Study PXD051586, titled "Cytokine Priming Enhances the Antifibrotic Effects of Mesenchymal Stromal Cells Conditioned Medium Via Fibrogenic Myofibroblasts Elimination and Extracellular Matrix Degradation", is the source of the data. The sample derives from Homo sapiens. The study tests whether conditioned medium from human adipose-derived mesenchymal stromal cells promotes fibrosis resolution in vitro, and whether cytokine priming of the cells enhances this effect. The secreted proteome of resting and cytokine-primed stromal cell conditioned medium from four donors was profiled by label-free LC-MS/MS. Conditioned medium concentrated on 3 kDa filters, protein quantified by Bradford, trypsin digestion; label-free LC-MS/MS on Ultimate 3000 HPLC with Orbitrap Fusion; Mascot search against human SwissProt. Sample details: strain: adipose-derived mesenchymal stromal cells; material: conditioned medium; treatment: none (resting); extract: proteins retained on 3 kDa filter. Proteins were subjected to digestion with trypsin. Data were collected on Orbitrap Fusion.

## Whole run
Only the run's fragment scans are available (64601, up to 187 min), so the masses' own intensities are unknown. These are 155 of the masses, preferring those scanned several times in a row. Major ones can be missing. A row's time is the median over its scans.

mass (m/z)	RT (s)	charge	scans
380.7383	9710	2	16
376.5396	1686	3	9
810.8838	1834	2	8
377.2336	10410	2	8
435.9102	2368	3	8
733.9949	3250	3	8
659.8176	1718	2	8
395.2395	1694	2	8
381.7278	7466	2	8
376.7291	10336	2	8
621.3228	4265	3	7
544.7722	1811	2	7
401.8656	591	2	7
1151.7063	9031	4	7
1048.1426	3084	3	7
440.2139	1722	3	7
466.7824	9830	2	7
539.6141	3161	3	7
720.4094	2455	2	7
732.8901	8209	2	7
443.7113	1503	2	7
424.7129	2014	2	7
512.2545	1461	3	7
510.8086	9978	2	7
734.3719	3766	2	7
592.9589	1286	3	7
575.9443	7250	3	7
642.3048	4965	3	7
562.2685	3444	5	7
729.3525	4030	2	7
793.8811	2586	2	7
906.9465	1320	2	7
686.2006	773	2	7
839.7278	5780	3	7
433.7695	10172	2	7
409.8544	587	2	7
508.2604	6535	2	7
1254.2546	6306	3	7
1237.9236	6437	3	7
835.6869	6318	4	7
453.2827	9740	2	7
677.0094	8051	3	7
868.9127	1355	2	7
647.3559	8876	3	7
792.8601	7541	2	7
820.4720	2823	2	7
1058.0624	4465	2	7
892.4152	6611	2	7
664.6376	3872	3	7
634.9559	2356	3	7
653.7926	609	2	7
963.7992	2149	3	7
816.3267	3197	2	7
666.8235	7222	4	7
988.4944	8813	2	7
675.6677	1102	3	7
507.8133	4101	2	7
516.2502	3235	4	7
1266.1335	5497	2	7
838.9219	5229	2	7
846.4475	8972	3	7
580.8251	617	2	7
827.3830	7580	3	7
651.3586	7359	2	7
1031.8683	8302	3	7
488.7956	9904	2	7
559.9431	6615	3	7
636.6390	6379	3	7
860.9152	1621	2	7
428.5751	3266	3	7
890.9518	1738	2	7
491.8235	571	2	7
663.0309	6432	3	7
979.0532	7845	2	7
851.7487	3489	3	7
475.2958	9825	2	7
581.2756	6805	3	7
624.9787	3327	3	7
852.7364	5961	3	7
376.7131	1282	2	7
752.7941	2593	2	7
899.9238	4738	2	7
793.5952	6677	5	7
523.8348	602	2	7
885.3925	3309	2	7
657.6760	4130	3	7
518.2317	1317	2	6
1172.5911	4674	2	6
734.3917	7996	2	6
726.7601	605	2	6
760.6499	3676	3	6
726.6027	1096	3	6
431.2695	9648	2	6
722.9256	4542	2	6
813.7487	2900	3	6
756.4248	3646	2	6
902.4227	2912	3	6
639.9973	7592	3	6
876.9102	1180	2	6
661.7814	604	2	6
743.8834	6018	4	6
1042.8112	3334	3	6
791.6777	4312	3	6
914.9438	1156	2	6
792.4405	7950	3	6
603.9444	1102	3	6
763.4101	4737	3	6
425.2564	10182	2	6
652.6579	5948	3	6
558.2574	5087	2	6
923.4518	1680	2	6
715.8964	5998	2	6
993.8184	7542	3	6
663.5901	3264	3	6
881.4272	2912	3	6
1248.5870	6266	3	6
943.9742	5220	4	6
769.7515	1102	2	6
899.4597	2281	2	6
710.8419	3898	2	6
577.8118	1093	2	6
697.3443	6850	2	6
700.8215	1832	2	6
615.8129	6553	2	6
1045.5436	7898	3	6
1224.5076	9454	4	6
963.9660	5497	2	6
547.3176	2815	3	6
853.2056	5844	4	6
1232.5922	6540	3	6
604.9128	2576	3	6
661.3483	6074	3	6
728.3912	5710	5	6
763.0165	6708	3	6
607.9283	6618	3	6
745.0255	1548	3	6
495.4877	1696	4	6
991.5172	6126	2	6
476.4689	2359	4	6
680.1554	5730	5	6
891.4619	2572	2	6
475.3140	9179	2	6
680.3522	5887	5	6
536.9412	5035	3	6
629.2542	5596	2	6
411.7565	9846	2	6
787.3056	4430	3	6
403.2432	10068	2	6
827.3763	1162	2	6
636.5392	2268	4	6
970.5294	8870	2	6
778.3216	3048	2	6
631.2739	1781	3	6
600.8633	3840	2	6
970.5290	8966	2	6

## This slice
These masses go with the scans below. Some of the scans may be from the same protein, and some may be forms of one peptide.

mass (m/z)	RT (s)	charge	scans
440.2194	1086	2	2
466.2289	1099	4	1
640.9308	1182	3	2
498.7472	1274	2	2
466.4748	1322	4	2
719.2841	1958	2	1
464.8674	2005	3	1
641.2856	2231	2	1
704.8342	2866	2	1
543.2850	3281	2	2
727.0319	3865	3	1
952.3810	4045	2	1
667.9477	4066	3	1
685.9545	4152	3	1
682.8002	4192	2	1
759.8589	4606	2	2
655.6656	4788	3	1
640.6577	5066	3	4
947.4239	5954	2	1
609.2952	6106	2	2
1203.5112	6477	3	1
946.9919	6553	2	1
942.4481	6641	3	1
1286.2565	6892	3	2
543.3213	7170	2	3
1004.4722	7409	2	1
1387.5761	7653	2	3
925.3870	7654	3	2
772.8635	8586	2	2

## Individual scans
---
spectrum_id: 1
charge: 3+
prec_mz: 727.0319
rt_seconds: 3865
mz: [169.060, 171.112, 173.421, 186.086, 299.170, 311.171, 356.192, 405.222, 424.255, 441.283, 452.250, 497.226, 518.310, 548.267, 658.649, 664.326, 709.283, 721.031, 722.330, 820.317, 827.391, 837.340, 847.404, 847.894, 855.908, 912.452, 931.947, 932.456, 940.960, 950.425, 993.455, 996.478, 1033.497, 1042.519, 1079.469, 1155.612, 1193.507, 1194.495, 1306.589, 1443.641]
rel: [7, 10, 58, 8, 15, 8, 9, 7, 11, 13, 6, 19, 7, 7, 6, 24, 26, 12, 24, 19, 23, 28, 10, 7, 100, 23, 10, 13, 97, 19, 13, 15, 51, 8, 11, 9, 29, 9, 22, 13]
Call: LGQGIGPIHLNEIQC(cm)TGNEK (prob. 99%)
Marked peaks:
* 548.267 = y5
* 709.283 = y6
* 837.340 = y7
* 950.425 = y8
* 1079.469 = y9
* 1193.507 = y10
* 1306.589 = y11
* 1443.641 = y12
* 722.330 = y12++
* 827.391 = y14++
* 855.908 = y15++
* 912.452 = y16++
* 940.960 = y17++
* 1033.497 = y19++
* 171.112 = b2
* 299.170 = b3
* 356.192 = b4
* 820.317 = y7-NH3
* 847.404 = y15-NH3++
* 931.947 = y17-H2O++
* 932.456 = y17-NH3++
* 996.478 = y18-NH3++
* 452.250 = b5-NH3
* 721.031 = p-H2O+++
* 186.086 = internal GQ
* 405.222 = internal GPIH

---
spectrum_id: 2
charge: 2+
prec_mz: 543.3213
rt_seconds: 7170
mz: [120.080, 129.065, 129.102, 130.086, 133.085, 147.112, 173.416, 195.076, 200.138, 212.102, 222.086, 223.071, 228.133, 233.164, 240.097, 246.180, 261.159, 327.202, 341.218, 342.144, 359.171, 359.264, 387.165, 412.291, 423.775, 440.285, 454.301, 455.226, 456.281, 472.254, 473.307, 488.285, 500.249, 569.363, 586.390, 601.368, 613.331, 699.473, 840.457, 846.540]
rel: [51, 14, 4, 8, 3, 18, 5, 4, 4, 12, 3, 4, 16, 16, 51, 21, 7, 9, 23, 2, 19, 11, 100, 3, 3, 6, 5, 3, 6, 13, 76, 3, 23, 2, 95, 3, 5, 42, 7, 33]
Call: QE(-h2o)FLINLVK (prob. 90%)
Marked peaks:
* 147.112 = y1
* 246.180 = y2
* 359.264 = y3
* 473.307 = y4
* 586.390 = y5
* 699.473 = y6
* 846.540 = y7
* 423.775 = y7++
* 240.097 = b2
* 387.165 = b3
* 500.249 = b4
* 613.331 = b5
* 840.457 = b7
* 129.102 = y1-H2O
* 130.086 = y1-NH3
* 456.281 = y4-NH3
* 569.363 = y5-NH3
* 222.086 = b2-H2O
* 223.071 = b2-NH3
* 212.102 = a2
* 359.171 = a3
* 472.254 = a4
* 200.138 = internal IN-CO
* 228.133 = internal IN
* 233.164 = internal FL-CO
* 261.159 = internal FL
* 327.202 = internal NLV
* 341.218 = internal LIN
* 440.285 = internal INLV
* 454.301 = internal LINL
* 488.285 = internal FLIN
* 120.080 = immonium F

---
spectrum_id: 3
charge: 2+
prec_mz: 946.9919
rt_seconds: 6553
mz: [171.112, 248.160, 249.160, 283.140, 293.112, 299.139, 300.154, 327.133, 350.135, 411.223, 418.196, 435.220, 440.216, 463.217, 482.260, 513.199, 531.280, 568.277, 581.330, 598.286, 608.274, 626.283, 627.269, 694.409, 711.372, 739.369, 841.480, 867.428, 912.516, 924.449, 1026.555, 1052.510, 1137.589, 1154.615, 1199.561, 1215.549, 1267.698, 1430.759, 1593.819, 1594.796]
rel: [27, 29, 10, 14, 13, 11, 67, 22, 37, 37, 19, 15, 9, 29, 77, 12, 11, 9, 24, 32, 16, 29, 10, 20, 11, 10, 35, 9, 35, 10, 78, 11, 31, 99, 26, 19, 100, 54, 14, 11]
Call: LGEYYLQNAFLVAYTK (prob. 99%)
Marked peaks:
* 248.160 = y2
* 411.223 = y3
* 482.260 = y4
* 581.330 = y5
* 694.409 = y6
* 841.480 = y7
* 912.516 = y8
* 1026.555 = y9
* 1154.615 = y10
* 1267.698 = y11
* 1430.759 = y12
* 1593.819 = y13
* 171.112 = b2
* 300.154 = b3
* 463.217 = b4
* 626.283 = b5
* 739.369 = b6
* 867.428 = b7
* 1052.510 = b9
* 1199.561 = b10
* 1137.589 = y10-NH3
* 608.274 = b5-H2O
* 435.220 = a4
* 598.286 = a5
* 711.372 = a6
* 293.112 = internal EY
* 299.139 = internal YY-CO
* 327.133 = internal YY
* 350.135 = internal GEY
* 440.216 = internal YYL
* 513.199 = internal GEYY
* 568.277 = internal YYLQ

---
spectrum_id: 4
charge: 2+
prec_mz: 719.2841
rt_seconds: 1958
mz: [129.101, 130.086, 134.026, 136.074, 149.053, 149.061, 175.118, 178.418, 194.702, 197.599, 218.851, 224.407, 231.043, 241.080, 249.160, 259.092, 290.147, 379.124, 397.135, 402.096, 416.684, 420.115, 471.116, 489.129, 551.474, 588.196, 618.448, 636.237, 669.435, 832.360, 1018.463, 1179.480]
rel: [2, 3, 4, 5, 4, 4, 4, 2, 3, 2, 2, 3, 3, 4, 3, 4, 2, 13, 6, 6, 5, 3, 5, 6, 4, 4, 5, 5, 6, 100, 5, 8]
Call: EEC(cm)SVPVC(cm)GQDR (prob. 99%)
Marked peaks:
* 175.118 = y1
* 290.147 = y2
* 636.237 = y5
* 832.360 = y7
* 416.684 = y7++
* 1018.463 = y9
* 1179.480 = y10
* 259.092 = b2
* 420.115 = b3
* 241.080 = b2-H2O
* 402.096 = b3-H2O
* 489.129 = b4-H2O
* 588.196 = b5-H2O

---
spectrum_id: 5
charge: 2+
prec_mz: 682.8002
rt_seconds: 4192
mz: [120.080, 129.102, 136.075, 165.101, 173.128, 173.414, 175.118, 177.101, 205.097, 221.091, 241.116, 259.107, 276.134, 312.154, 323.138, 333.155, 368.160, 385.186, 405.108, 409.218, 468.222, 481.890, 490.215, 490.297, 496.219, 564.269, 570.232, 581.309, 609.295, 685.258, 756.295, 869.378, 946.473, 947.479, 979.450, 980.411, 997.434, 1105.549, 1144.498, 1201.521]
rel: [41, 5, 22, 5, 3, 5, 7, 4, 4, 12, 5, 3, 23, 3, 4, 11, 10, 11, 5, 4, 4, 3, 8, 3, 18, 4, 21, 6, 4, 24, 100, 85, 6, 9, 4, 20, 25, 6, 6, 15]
Call: YGFQIADC(cm)AYR (prob. 99%)
Marked peaks:
* 175.118 = y1
* 409.218 = y3
* 570.232 = y4
* 685.258 = y5
* 756.295 = y6
* 869.378 = y7
* 997.434 = y8
* 1144.498 = y9
* 1201.521 = y10
* 221.091 = b2
* 368.160 = b3
* 496.219 = b4
* 609.295 = b5
* 980.411 = y8-NH3
* 490.215 = y8-H2O++
* 468.222 = a4
* 581.309 = a5
* 177.101 = internal GF-CO
* 205.097 = internal GF
* 276.134 = internal FQ
* 333.155 = internal GFQ
* 120.080 = immonium F
* 136.075 = immonium Y

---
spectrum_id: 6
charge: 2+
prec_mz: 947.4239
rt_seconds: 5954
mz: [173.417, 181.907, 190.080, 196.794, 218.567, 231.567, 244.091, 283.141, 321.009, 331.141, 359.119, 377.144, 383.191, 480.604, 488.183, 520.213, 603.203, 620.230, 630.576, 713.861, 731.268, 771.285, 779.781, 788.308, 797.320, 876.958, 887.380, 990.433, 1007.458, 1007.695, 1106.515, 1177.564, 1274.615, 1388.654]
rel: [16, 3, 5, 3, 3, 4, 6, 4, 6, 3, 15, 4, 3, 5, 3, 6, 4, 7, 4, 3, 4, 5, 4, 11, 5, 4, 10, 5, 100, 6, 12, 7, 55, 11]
Call: DQDFNPAVPLAENFC(cm)R (prob. 99%)
Marked peaks:
* 797.320 = y6
* 1007.458 = y8
* 1106.515 = y9
* 1177.564 = y10
* 1274.615 = y11
* 1388.654 = y12
* 244.091 = b2
* 359.119 = b3
* 620.230 = b5
* 788.308 = b7
* 887.380 = b8
* 990.433 = y8-NH3
* 488.183 = b4-H2O
* 603.203 = b5-NH3
* 771.285 = b7-NH3
* 283.141 = internal NPA
* 377.144 = internal DFN

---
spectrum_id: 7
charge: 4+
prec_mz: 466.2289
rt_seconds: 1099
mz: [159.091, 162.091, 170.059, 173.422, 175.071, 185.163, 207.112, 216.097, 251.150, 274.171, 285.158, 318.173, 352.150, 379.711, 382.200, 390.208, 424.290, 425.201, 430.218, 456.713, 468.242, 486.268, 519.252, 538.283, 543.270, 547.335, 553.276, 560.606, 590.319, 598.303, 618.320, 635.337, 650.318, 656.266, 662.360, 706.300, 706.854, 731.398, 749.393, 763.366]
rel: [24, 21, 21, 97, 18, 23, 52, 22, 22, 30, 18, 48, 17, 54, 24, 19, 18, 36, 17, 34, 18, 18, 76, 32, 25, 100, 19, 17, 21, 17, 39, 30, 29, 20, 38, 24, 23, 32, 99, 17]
Call: FSSQIHNNGQSDFRPK (prob. 90%)
Marked peaks:
* 547.335 = y4
* 274.171 = y4++
* 662.360 = y5
* 749.393 = y6
* 650.318 = y11++
* 706.854 = y12++
* 543.270 = y14+++
* 207.112 = a2

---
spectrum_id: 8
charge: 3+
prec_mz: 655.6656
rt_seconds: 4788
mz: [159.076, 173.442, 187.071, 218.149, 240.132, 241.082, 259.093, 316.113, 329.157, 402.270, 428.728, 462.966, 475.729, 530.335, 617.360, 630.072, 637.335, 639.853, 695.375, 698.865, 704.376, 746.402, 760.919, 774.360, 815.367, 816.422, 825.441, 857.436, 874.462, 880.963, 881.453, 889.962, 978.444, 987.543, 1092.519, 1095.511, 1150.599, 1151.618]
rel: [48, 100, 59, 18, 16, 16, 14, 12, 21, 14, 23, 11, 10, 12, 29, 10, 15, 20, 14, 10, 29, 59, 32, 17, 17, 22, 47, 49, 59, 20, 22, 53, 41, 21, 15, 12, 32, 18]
Call: GEEELQ(deam)KYIQESQALAK (prob. 99%)
Marked peaks:
* 218.149 = y2
* 402.270 = y4
* 530.335 = y5
* 617.360 = y6
* 746.402 = y7
* 874.462 = y8
* 987.543 = y9
* 1150.599 = y10
* 639.853 = y11++
* 704.376 = y12++
* 760.919 = y13++
* 825.441 = y14++
* 889.962 = y15++
* 187.071 = b2
* 316.113 = b3
* 815.367 = b7
* 978.444 = b8
* 857.436 = y8-NH3
* 428.728 = y8-H2O++
* 695.375 = y12-H2O++
* 816.422 = y14-H2O++
* 880.963 = y15-H2O++
* 881.453 = y15-NH3++
* 159.076 = a2
* 241.082 = internal EE-H2O
* 259.093 = internal EE

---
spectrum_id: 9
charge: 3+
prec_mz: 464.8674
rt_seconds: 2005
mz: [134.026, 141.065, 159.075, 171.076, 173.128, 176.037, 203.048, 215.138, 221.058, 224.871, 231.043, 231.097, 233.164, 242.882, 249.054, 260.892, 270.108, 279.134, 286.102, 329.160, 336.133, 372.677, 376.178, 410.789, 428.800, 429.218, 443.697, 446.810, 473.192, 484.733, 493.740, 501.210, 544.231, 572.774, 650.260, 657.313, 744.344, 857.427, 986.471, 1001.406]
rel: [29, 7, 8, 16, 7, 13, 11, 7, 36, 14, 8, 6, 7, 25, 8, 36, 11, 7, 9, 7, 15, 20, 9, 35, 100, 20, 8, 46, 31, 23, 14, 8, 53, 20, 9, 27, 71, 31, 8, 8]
Call: C(cm)SGTELSLAHC(cm)R (prob. 99%)
Marked peaks:
* 336.133 = y2
* 473.192 = y3
* 544.231 = y4
* 657.313 = y5
* 329.160 = y5++
* 744.344 = y6
* 372.677 = y6++
* 857.427 = y7
* 429.218 = y7++
* 986.471 = y8
* 493.740 = y8++
* 572.774 = y10++
* 249.054 = b2
* 484.733 = y8-H2O++
* 231.043 = b2-H2O
* 134.026 = a1
* 221.058 = a2
* 141.065 = internal GT-H2O
* 159.075 = internal GT
* 231.097 = internal TE

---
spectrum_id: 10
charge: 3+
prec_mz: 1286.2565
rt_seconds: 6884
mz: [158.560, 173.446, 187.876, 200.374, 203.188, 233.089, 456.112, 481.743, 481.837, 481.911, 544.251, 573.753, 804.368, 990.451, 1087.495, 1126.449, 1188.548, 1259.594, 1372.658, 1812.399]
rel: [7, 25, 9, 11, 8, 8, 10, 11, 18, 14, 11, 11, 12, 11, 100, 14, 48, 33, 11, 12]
Call: LEEGTYSC(cm)LATNELGSAESSVDVALATPGEGGEDTLGR (prob. 60%); else another sequence or form (prob. 40%)
Marked peaks:
* 990.451 = y10
* 1087.495 = y11
* 544.251 = y11++
* 1188.548 = y12
* 1259.594 = y13
* 1372.658 = y14

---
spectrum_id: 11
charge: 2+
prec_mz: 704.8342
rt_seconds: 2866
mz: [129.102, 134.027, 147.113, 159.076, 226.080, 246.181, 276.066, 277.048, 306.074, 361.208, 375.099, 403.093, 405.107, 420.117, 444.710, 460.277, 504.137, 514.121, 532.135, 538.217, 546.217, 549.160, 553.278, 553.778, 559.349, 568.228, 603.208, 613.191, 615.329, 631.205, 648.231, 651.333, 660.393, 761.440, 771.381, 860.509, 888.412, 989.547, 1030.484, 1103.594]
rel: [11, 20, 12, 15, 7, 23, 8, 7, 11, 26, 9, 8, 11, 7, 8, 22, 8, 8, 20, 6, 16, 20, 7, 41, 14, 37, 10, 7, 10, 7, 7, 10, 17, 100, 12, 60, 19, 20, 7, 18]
Call: SGC(cm)NEVTTVVDVK (prob. 99%)
Marked peaks:
* 147.113 = y1
* 246.181 = y2
* 361.208 = y3
* 460.277 = y4
* 559.349 = y5
* 660.393 = y6
* 761.440 = y7
* 860.509 = y8
* 989.547 = y9
* 1103.594 = y10
* 306.074 = b3
* 420.117 = b4
* 549.160 = b5
* 648.231 = b6
* 129.102 = y1-H2O
* 403.093 = b4-NH3
* 532.135 = b5-NH3
* 631.205 = b6-NH3
* 276.066 = internal C(cm)N
* 405.107 = internal C(cm)NE

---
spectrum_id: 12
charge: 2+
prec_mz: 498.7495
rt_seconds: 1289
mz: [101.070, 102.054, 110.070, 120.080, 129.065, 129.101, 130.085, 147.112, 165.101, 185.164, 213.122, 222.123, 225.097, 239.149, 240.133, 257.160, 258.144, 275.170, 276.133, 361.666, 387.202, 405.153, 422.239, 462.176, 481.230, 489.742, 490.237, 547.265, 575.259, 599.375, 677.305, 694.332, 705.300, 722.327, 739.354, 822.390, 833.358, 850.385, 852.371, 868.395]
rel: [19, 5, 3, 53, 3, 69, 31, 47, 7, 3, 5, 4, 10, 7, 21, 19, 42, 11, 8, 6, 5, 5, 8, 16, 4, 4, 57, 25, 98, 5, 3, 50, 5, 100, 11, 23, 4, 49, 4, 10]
Call: RSC(cm)GLFQK (prob. 99%)
Marked peaks:
* 147.112 = y1
* 275.170 = y2
* 422.239 = y3
* 405.153 = b3
* 462.176 = b4
* 575.259 = b5
* 722.327 = b6
* 361.666 = b6++
* 850.385 = b7
* 129.101 = y1-H2O
* 130.085 = y1-NH3
* 257.160 = y2-H2O
* 258.144 = y2-NH3
* 705.300 = b6-NH3
* 833.358 = b7-NH3
* 547.265 = a5
* 694.332 = a6
* 822.390 = a7
* 489.742 = p-H2O++
* 490.237 = p-NH3++
* 276.133 = internal FQ
* 101.070 = immonium Q
* 120.080 = immonium F

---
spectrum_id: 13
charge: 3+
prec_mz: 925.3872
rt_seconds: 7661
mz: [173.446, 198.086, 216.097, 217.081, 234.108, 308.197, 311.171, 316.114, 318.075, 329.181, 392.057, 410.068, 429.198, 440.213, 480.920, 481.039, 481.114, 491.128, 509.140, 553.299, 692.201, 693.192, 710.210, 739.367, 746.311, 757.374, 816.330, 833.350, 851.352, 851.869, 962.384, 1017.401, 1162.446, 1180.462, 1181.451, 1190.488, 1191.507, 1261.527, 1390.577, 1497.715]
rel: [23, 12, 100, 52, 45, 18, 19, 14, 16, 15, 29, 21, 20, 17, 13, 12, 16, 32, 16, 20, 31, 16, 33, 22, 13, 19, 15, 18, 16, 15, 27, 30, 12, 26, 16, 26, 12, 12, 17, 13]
Call: C(cm)C(cm)SVNSPPLYC(cm)NSEIDAEINTLQS (prob. 90%)
Marked peaks:
* 234.108 = y2
* 410.068 = b3
* 509.140 = b4
* 710.210 = b6
* 1017.401 = b9
* 1180.462 = b10
* 216.097 = y2-H2O
* 217.081 = y2-NH3
* 329.181 = y3-H2O
* 392.057 = b3-H2O
* 491.128 = b4-H2O
* 692.201 = b6-H2O
* 1162.446 = b10-H2O
* 308.197 = internal PPL
* 316.114 = internal DAE
* 429.198 = internal EIDA
* 746.311 = internal PPLYC(cm)N

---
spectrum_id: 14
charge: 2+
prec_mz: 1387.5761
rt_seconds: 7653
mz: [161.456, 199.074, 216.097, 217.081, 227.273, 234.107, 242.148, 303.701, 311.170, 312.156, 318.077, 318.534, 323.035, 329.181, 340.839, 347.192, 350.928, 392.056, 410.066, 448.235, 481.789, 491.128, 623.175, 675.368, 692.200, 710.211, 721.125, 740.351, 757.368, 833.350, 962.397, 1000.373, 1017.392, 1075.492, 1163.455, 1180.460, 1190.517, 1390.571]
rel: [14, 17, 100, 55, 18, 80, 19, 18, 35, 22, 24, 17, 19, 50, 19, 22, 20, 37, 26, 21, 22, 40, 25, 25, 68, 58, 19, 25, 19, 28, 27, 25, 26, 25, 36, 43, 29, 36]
The same neutral mass as scan 13, at another charge and at about the same time. Shared peaks include that scan's b3, b6, b9, b10 and y2.
Call: C(cm)C(cm)SVNSPPLYC(cm)NSEIDAEINTLQS (prob. 90%)
Marked peaks:
* 234.107 = y2
* 347.192 = y3
* 448.235 = y4
* 675.368 = y6
* 323.035 = b2
* 410.066 = b3
* 623.175 = b5
* 710.211 = b6
* 1017.392 = b9
* 1180.460 = b10
* 216.097 = y2-H2O
* 217.081 = y2-NH3
* 329.181 = y3-H2O
* 392.056 = b3-H2O
* 491.128 = b4-H2O
* 692.200 = b6-H2O
* 1000.373 = b9-NH3
* 242.148 = internal LQ

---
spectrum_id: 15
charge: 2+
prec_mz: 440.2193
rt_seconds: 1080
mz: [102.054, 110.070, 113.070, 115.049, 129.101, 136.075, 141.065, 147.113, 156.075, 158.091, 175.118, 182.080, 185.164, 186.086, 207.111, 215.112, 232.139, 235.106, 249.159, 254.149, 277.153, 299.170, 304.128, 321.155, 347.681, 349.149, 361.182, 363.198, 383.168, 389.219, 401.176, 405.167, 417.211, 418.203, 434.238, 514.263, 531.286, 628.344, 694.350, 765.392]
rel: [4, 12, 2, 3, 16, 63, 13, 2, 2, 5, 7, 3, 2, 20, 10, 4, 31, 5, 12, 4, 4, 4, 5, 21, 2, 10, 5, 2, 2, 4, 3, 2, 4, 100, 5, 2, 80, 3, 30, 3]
Call: GGAYIGEGR (prob. 99%)
Marked peaks:
* 175.118 = y1
* 232.139 = y2
* 361.182 = y3
* 418.203 = y4
* 531.286 = y5
* 694.350 = y6
* 347.681 = y6++
* 765.392 = y7
* 115.049 = b2
* 186.086 = b3
* 349.149 = b4
* 215.112 = y2-NH3
* 401.176 = y4-NH3
* 514.263 = y5-NH3
* 158.091 = a3
* 321.155 = a4
* 207.111 = internal AY-CO
* 235.106 = internal AY
* 249.159 = internal YI-CO
* 277.153 = internal YI
* 102.054 = immonium E
* 136.075 = immonium Y

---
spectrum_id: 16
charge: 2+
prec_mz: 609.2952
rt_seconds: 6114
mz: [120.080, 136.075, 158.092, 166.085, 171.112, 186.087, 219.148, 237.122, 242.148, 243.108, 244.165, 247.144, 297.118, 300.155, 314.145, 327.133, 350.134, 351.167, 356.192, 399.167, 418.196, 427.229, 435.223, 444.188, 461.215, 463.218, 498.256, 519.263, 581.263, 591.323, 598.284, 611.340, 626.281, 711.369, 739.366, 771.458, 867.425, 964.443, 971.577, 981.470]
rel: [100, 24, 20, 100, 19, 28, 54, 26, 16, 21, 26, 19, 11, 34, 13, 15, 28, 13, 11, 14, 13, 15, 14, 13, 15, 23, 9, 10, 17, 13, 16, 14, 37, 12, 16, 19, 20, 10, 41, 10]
Against scan 3, the neutral mass is about 675.39 Da lighter. Recurring here: that scan's b2, b3, b4, b5, b6 and b7. Shifted by that mass: that scan's y7 to 166.085 (y1 here), y8 to 237.122 (y2 here), y9 to 351.167 (y3 here).
Call: LGEYYLQNAF (prob. 99%)
Marked peaks:
* 166.085 = y1
* 237.122 = y2
* 351.167 = y3
* 171.112 = b2
* 300.155 = b3
* 463.218 = b4
* 626.281 = b5
* 739.366 = b6
* 867.425 = b7
* 981.470 = b8
* 461.215 = y4-H2O
* 964.443 = b8-NH3
* 435.223 = a4
* 598.284 = a5
* 711.369 = a6
* 158.092 = internal NA-CO
* 186.087 = internal NA
* 242.148 = internal LQ
* 243.108 = internal QN
* 314.145 = internal QNA
* 327.133 = internal YY
* 350.134 = internal GEY
* 356.192 = internal LQN
* 427.229 = internal LQNA
* 120.080 = immonium F
* 136.075 = immonium Y

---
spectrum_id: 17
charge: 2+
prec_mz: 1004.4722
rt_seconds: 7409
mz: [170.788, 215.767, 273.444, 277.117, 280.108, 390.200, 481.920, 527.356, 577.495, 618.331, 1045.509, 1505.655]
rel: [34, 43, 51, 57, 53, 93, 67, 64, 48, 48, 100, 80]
Call: FELLGC(cm)ELN(deam)GC(cm)ANPLGLK (prob. 45%); else FELLGC(cm)ELNGC(cm)AN(deam)PLGLK (prob. 20%); else another sequence or form (prob. 35%)
Marked peaks, taking the likeliest candidate:
* 527.356 = y5
* 1045.509 = y10
* 1505.655 = y14
* 277.117 = b2
* 390.200 = b3

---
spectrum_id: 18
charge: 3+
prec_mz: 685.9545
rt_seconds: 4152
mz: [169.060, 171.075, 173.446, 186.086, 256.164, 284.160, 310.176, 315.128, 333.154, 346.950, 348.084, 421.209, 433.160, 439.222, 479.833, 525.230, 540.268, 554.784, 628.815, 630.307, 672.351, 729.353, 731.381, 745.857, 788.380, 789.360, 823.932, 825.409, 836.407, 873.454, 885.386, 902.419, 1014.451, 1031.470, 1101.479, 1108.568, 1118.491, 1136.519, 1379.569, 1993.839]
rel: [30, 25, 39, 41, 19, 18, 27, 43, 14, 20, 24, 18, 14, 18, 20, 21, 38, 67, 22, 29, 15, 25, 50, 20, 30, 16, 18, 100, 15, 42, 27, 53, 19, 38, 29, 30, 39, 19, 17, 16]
Call: GQELC(cm)ADYSENTFTEYK (prob. 99%)
Marked peaks:
* 310.176 = y2
* 439.222 = y3
* 540.268 = y4
* 788.380 = y6
* 902.419 = y7
* 1031.470 = y8
* 1118.491 = y9
* 186.086 = b2
* 315.128 = b3
* 421.209 = y3-H2O
* 885.386 = y7-NH3
* 1014.451 = y8-NH3
* 1101.479 = y9-NH3
* 1379.569 = y11-NH3
* 169.060 = b2-NH3
* 348.084 = internal C(cm)AD

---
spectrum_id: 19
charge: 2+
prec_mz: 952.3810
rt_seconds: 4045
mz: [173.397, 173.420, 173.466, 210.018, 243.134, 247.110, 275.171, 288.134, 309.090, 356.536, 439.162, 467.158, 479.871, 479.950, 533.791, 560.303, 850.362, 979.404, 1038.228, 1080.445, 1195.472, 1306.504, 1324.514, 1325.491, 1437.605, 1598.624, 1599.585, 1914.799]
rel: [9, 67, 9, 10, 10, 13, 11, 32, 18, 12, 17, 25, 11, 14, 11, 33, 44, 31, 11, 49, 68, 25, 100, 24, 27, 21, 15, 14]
Call: ASFC(cm)LEDTEC(cm)EGDIQK (prob. 99%)
Marked peaks:
* 275.171 = y2
* 560.303 = y5
* 850.362 = y7
* 979.404 = y8
* 1080.445 = y9
* 1195.472 = y10
* 1324.514 = y11
* 1437.605 = y12
* 1598.624 = y13
* 467.158 = b4
* 1306.504 = y11-H2O
* 288.134 = b3-H2O
* 439.162 = a4
* 243.134 = internal LE
* 309.090 = internal FC(cm)

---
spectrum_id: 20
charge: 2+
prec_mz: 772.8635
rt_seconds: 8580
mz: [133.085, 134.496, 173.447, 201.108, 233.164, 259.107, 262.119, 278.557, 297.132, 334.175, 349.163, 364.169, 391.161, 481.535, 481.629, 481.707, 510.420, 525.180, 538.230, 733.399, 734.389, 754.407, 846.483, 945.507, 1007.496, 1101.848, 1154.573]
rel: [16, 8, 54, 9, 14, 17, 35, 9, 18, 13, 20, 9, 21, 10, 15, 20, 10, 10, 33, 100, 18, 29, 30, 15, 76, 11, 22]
Call: (ac)-SFNFC(cm)LPNLSFR (prob. 90%)
Marked peaks:
* 733.399 = y6
* 846.483 = y7
* 1007.496 = y8
* 1154.573 = y9
* 391.161 = b3
* 538.230 = b4
* 259.107 = b2-H2O
* 262.119 = internal FN

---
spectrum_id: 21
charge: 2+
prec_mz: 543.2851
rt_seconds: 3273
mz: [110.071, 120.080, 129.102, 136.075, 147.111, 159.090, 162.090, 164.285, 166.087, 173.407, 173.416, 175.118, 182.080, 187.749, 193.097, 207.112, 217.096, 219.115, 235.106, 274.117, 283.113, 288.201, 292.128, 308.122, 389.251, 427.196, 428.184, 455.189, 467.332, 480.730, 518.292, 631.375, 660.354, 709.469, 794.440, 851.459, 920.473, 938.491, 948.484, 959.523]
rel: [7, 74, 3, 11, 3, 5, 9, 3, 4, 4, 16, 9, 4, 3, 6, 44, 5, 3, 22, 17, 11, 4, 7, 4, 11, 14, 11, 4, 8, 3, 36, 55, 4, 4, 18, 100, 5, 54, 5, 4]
Call: FSGYIETLR (prob. 99%)
Marked peaks:
* 175.118 = y1
* 288.201 = y2
* 389.251 = y3
* 518.292 = y4
* 631.375 = y5
* 794.440 = y6
* 851.459 = y7
* 938.491 = y8
* 235.106 = b2
* 292.128 = b3
* 455.189 = b4
* 920.473 = y8-H2O
* 217.096 = b2-H2O
* 274.117 = b3-H2O
* 207.112 = a2
* 427.196 = a4
* 308.122 = internal SGY
* 120.080 = immonium F
* 136.075 = immonium Y

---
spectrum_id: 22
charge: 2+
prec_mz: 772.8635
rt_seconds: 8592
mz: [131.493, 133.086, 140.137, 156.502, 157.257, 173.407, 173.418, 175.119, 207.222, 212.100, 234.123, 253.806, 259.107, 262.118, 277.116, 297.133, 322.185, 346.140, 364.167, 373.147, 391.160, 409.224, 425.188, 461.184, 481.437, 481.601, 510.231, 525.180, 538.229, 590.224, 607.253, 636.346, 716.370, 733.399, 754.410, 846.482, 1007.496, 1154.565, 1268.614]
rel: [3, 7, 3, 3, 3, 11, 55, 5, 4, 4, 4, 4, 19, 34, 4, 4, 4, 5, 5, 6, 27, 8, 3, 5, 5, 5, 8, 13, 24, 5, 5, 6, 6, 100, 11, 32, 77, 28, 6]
Same precursor as scan 20 and at about the same time. The peaks in common include that scan's b3, b4, y6, y7, y8 and y9.
Call: (ac)-SFNFC(cm)LPNLSFR (prob. 99%)
Marked peaks:
* 175.119 = y1
* 322.185 = y2
* 636.346 = y5
* 733.399 = y6
* 846.482 = y7
* 1007.496 = y8
* 1154.565 = y9
* 1268.614 = y10
* 277.116 = b2
* 391.160 = b3
* 538.229 = b4
* 716.370 = y6-NH3
* 259.107 = b2-H2O
* 373.147 = b3-H2O
* 510.231 = a4
* 234.123 = internal FN-CO
* 262.118 = internal FN

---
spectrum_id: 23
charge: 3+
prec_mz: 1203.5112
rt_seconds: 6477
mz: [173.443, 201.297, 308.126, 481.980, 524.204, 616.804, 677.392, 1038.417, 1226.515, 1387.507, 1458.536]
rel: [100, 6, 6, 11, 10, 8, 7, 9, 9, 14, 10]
Call: GEGPIWLDNLHC(cm)TGNEATLAAC(cm)TSN(deam)GWGVTDC(cm)K (prob. 55%); else another sequence or form (prob. 45%)
Marked peaks:
* 308.126 = y2
* 524.204 = y4
* 1038.417 = y9
* 1387.507 = y12
* 1458.536 = y13
* 616.804 = b11++

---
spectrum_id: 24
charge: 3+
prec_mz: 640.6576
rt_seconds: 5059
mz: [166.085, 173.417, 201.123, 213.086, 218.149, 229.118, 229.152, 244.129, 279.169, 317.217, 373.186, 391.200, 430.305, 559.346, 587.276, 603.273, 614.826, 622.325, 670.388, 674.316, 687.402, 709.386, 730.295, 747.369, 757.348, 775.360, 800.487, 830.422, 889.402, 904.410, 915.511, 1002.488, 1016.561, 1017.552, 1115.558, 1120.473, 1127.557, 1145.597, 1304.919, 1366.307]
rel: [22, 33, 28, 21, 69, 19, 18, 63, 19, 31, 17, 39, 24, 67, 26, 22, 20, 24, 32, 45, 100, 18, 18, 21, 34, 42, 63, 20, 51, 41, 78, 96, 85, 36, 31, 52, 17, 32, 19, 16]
Call: GK(cm)FPDATETDLQELVAK (prob. 75%); else another sequence or form (prob. 25%)
Marked peaks:
* 218.149 = y2
* 317.217 = y3
* 430.305 = y4
* 559.346 = y5
* 687.402 = y6
* 800.487 = y7
* 915.511 = y8
* 1016.561 = y9
* 1145.597 = y10
* 244.129 = b2
* 391.200 = b3
* 603.273 = b5
* 674.316 = b6
* 775.360 = b7
* 904.410 = b8
* 1120.473 = b10
* 201.123 = y2-NH3
* 670.388 = y6-NH3
* 614.826 = y11-H2O++
* 830.422 = y15-NH3++
* 373.186 = b3-H2O
* 757.348 = b7-H2O
* 747.369 = a7
* 213.086 = internal PD
* 229.118 = internal DL

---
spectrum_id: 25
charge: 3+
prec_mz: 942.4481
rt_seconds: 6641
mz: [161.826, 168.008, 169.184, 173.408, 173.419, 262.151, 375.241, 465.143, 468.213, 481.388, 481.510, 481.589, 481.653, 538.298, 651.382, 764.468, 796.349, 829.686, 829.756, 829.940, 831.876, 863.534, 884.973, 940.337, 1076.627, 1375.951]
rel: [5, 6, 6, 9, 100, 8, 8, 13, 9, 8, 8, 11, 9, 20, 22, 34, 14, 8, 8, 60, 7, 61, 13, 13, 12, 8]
Call: GC(cm)YTVDNEVQPSGPEDNVVIIYLSR (prob. 90%)
Marked peaks:
* 262.151 = y2
* 538.298 = y4
* 651.382 = y5
* 764.468 = y6
* 863.534 = y7
* 829.940 = y15++
* 940.337 = b8
* 465.143 = b4-H2O

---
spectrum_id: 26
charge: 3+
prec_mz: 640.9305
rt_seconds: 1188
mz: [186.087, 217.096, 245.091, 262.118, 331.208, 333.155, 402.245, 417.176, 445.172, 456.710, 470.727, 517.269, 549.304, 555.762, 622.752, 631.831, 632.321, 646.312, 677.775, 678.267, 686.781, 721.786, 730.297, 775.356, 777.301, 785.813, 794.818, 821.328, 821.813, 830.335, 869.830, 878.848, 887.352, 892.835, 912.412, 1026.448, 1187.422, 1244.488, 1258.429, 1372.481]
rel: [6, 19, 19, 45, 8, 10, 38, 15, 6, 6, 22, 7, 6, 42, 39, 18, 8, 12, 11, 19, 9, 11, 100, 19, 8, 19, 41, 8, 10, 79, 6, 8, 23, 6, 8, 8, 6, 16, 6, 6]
Call: FNAESQGC(cm)NHEEDAGVR (prob. 99%)
Marked peaks:
* 331.208 = y3
* 402.245 = y4
* 517.269 = y5
* 646.312 = y6
* 775.356 = y7
* 912.412 = y8
* 456.710 = y8++
* 1026.448 = y9
* 1244.488 = y11
* 622.752 = y11++
* 686.781 = y12++
* 730.297 = y13++
* 794.818 = y14++
* 830.335 = y15++
* 887.352 = y16++
* 262.118 = b2
* 333.155 = b3
* 677.775 = y12-H2O++
* 678.267 = y12-NH3++
* 721.786 = y13-NH3++
* 785.813 = y14-H2O++
* 821.328 = y15-H2O++
* 821.813 = y15-NH3++
* 878.848 = y16-NH3++
* 245.091 = b2-NH3
* 445.172 = b4-NH3
* 1258.429 = b11-NH3
* 186.087 = internal NA

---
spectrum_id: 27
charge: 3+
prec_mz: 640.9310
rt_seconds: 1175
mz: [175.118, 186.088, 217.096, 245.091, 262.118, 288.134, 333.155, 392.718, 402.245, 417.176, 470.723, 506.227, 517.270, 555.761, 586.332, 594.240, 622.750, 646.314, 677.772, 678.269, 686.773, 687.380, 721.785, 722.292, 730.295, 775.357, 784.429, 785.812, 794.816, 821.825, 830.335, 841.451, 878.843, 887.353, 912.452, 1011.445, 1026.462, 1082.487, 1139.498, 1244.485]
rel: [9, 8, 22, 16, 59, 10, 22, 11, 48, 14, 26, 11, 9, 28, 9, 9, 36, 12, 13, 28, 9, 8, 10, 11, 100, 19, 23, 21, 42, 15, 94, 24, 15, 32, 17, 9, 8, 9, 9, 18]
The same precursor as scan 26 and at about the same time. Shared peaks include scan 26's y9, y11, y11++, y12++, y13++, y14++, y15++ and y16++.
Call: FNAESQGC(cm)NHEEDAGVR (prob. 99%)
Marked peaks:
* 175.118 = y1
* 402.245 = y4
* 517.270 = y5
* 646.314 = y6
* 775.357 = y7
* 1026.462 = y9
* 594.240 = y10++
* 1244.485 = y11
* 622.750 = y11++
* 686.773 = y12++
* 730.295 = y13++
* 794.816 = y14++
* 830.335 = y15++
* 887.353 = y16++
* 262.118 = b2
* 333.155 = b3
* 677.772 = y12-H2O++
* 678.269 = y12-NH3++
* 721.785 = y13-NH3++
* 785.812 = y14-H2O++
* 821.825 = y15-NH3++
* 878.843 = y16-NH3++
* 245.091 = b2-NH3
* 186.088 = internal NA
* 722.292 = y13-NH3++ iso1

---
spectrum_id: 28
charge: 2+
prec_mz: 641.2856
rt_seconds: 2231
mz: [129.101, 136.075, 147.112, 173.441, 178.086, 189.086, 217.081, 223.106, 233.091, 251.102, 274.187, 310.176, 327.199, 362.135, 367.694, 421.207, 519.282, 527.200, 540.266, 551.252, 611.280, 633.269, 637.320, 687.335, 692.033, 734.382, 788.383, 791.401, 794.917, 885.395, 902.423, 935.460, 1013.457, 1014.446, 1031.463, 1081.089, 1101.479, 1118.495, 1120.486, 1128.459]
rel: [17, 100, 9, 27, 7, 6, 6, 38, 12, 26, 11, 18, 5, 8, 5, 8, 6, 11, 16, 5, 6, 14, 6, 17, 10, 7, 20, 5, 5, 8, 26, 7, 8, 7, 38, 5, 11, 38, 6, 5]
Against scan 18, the neutral mass is about 774.29 Da lighter. Recurring here: scan 18's y2, y4, y6, y7, y8 and y9.
Call: YSENTFTEYK (prob. 99%)
Marked peaks:
* 147.112 = y1
* 310.176 = y2
* 540.266 = y4
* 687.335 = y5
* 788.383 = y6
* 902.423 = y7
* 1031.463 = y8
* 1118.495 = y9
* 251.102 = b2
* 129.101 = y1-H2O
* 421.207 = y3-H2O
* 885.395 = y7-NH3
* 1013.457 = y8-H2O
* 1014.446 = y8-NH3
* 1101.479 = y9-NH3
* 233.091 = b2-H2O
* 362.135 = b3-H2O
* 223.106 = a2
* 189.086 = internal SE-CO
* 217.081 = internal SE
* 136.075 = immonium Y

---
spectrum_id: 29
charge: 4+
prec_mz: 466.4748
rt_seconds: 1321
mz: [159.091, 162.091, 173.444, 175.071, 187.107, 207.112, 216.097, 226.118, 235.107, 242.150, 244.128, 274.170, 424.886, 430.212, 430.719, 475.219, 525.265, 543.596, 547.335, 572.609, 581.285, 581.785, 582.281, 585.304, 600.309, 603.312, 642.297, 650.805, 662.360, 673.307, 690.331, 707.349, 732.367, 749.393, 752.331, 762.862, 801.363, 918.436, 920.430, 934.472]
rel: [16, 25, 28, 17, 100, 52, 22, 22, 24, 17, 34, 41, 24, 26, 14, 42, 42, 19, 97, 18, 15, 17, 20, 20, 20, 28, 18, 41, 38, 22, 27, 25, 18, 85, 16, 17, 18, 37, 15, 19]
Compared with scan 7, the neutral mass is about 0.98 Da heavier. Recurring here: scan 7's y4, y4++, y5 and y6. Shifted by that mass, divided by the ion's charge: that scan's y11++ to 650.805, y12++ to 707.349, y14+++ to 543.596.
Call: FSSQIHNN(deam)GQSDFRPK (prob. 80%); else FSSQIHN(deam)NGQSDFRPK (prob. 15%)
Too few site-determining ions to place the modification firmly.
Marked peaks, taking the likeliest candidate:
* 547.335 = y4
* 274.170 = y4++
* 662.360 = y5
* 749.393 = y6
* 934.472 = y8
* 582.281 = y10++
* 650.805 = y11++
* 707.349 = y12++
* 543.596 = y14+++
* 572.609 = y15+++
* 235.107 = b2
* 732.367 = y6-NH3
* 430.719 = y7-NH3++
* 642.297 = y11-NH3++
* 762.862 = y13-NH3++
* 801.363 = b14-H2O++
* 207.112 = a2
* 175.071 = internal SS
* 216.097 = internal SQ
* 242.150 = internal QI

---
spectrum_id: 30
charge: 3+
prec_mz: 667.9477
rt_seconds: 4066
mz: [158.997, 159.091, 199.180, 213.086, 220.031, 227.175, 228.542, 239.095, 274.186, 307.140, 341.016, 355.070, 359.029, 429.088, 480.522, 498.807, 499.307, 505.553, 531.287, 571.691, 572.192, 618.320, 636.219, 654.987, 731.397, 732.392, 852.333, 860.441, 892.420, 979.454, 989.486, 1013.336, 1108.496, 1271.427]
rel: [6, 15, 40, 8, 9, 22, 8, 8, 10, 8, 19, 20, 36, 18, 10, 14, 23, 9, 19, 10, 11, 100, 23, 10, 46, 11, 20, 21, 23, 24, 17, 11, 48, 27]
Call: N(deam)PC(cm)HNGGLC(cm)EEISQEVR (prob. 70%); else NPC(cm)HN(deam)GGLC(cm)EEISQEVR (prob. 25%)
Too few site-determining ions to place the modification firmly.
Marked peaks, taking the likeliest candidate:
* 274.186 = y2
* 531.287 = y4
* 618.320 = y5
* 731.397 = y6
* 860.441 = y7
* 989.486 = y8
* 213.086 = b2
* 852.333 = b8
* 1013.336 = b9
* 571.691 = b10++
* 1271.427 = b11
* 636.219 = b11++
* 572.192 = b10++ iso1

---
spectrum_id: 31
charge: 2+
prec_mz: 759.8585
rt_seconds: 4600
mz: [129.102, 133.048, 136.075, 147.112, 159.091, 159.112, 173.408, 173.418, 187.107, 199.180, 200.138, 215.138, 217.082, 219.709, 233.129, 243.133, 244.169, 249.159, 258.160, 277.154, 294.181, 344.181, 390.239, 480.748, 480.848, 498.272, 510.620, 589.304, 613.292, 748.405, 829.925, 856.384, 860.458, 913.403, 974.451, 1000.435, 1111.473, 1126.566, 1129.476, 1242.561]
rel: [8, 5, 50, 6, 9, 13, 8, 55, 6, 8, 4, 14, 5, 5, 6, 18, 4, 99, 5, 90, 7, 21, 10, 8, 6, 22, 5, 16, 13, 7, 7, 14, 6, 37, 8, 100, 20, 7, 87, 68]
Call: YLIESGNEDGFFK (prob. 99%)
Marked peaks:
* 147.112 = y1
* 294.181 = y2
* 498.272 = y4
* 613.292 = y5
* 856.384 = y7
* 913.403 = y8
* 1000.435 = y9
* 1129.476 = y10
* 1242.561 = y11
* 277.154 = b2
* 390.239 = b3
* 129.102 = y1-H2O
* 1111.473 = y10-H2O
* 249.159 = a2
* 215.138 = internal IE-CO
* 217.082 = internal ES
* 243.133 = internal IE
* 136.075 = immonium Y

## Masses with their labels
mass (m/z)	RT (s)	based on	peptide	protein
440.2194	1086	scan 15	GGAYIGEGR	LOXL2
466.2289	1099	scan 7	FSSQIHNNGQSDFRPK	LOXL2
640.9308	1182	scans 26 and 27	FNAESQGC(cm)NHEEDAGVR	LOXL2
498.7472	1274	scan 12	RSC(cm)GLFQK	AFP
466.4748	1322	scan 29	FSSQIHNN(deam)GQSDFRPK (site uncertain)	LOXL2
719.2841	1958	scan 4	EEC(cm)SVPVC(cm)GQDR	F2 of Bos taurus, a contaminant
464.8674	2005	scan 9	C(cm)SGTELSLAHC(cm)R	LOXL2
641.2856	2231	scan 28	YSENTFTEYK	GC of Bos taurus, a contaminant
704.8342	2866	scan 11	SGC(cm)NEVTTVVDVK	SFRP4
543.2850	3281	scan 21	FSGYIETLR	KRT85 (or a close relative), a contaminant
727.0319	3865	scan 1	LGQGIGPIHLNEIQC(cm)TGNEK	LOXL2
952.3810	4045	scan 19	ASFC(cm)LEDTEC(cm)EGDIQK	LOXL2
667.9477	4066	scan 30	N(deam)PC(cm)HNGGLC(cm)EEISQEVR (site uncertain)	MFGE8
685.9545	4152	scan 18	GQELC(cm)ADYSENTFTEYK	GC of Bos taurus, a contaminant
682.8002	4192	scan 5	YGFQIADC(cm)AYR	ISLR
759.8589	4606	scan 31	YLIESGNEDGFFK	FBN1
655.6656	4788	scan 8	GEEELQ(deam)KYIQESQALAK	AFP
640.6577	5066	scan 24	GK(cm)FPDATETDLQELVAK (uncertain)	GC of Bos taurus, a contaminant, if the peptide is right
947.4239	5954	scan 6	DQDFNPAVPLAENFC(cm)R	F2 of Bos taurus, a contaminant
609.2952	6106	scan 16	LGEYYLQNAF	AFP
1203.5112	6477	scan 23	GEGPIWLDNLHC(cm)TGNEATLAAC(cm)TSN(deam)GWGVTDC(cm)K (uncertain)	LOXL2, if the peptide is right
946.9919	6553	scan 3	LGEYYLQNAFLVAYTK	AFP
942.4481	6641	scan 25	GC(cm)YTVDNEVQPSGPEDNVVIIYLSR	ISLR
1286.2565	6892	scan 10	LEEGTYSC(cm)LATNELGSAESSVDVALATPGEGGEDTLGR (uncertain)	ISLR, if the peptide is right
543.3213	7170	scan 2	QE(-h2o)FLINLVK	AFP
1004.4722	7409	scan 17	FELLGC(cm)ELN(deam)GC(cm)ANPLGLK (only a guess)	MFGE8, if the peptide is right
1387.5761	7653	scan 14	C(cm)C(cm)SVNSPPLYC(cm)NSEIDAEINTLQS	GC of Bos taurus, a contaminant
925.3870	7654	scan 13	C(cm)C(cm)SVNSPPLYC(cm)NSEIDAEINTLQS	GC of Bos taurus, a contaminant
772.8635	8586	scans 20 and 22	(ac)-SFNFC(cm)LPNLSFR	-

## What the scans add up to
- Scans 1, 7, 9, 15, 19, 26, 27 and 29: 6 peptides of Lysyl oxidase homolog 2 (LOXL2, Q9Y4K0). These scans cover residues 330-338, 381-400, 407-423, 511-522, 599-614 and 654-669 of its 774 residues. Scan 23 may belong here too.
- Scans 2, 3, 8, 12 and 16: 5 peptides of Alpha-fetoprotein (AFP, P02771). These scans cover residues 397-437 and 550-558 of its 609 residues.
- Scans 4 and 6: 2 peptides of Prothrombin (F2, P00735, Bos taurus), a common contaminant. These scans cover residues 180-191 and 249-264 of its 625 residues.
- Scans 5 and 25: 2 peptides of Immunoglobulin superfamily containing leucine-rich repeat protein (ISLR, O14498). These scans cover residues 29-39 and 368-392 of its 428 residues. Scan 10 may belong here too.
- Scans 13, 14, 18 and 28: 3 peptides of Vitamin D-binding protein (GC, Q3MHN5, Bos taurus), a common contaminant. These scans cover residues 402-418 and 451-474 of its 474 residues. Scan 24 may belong here too.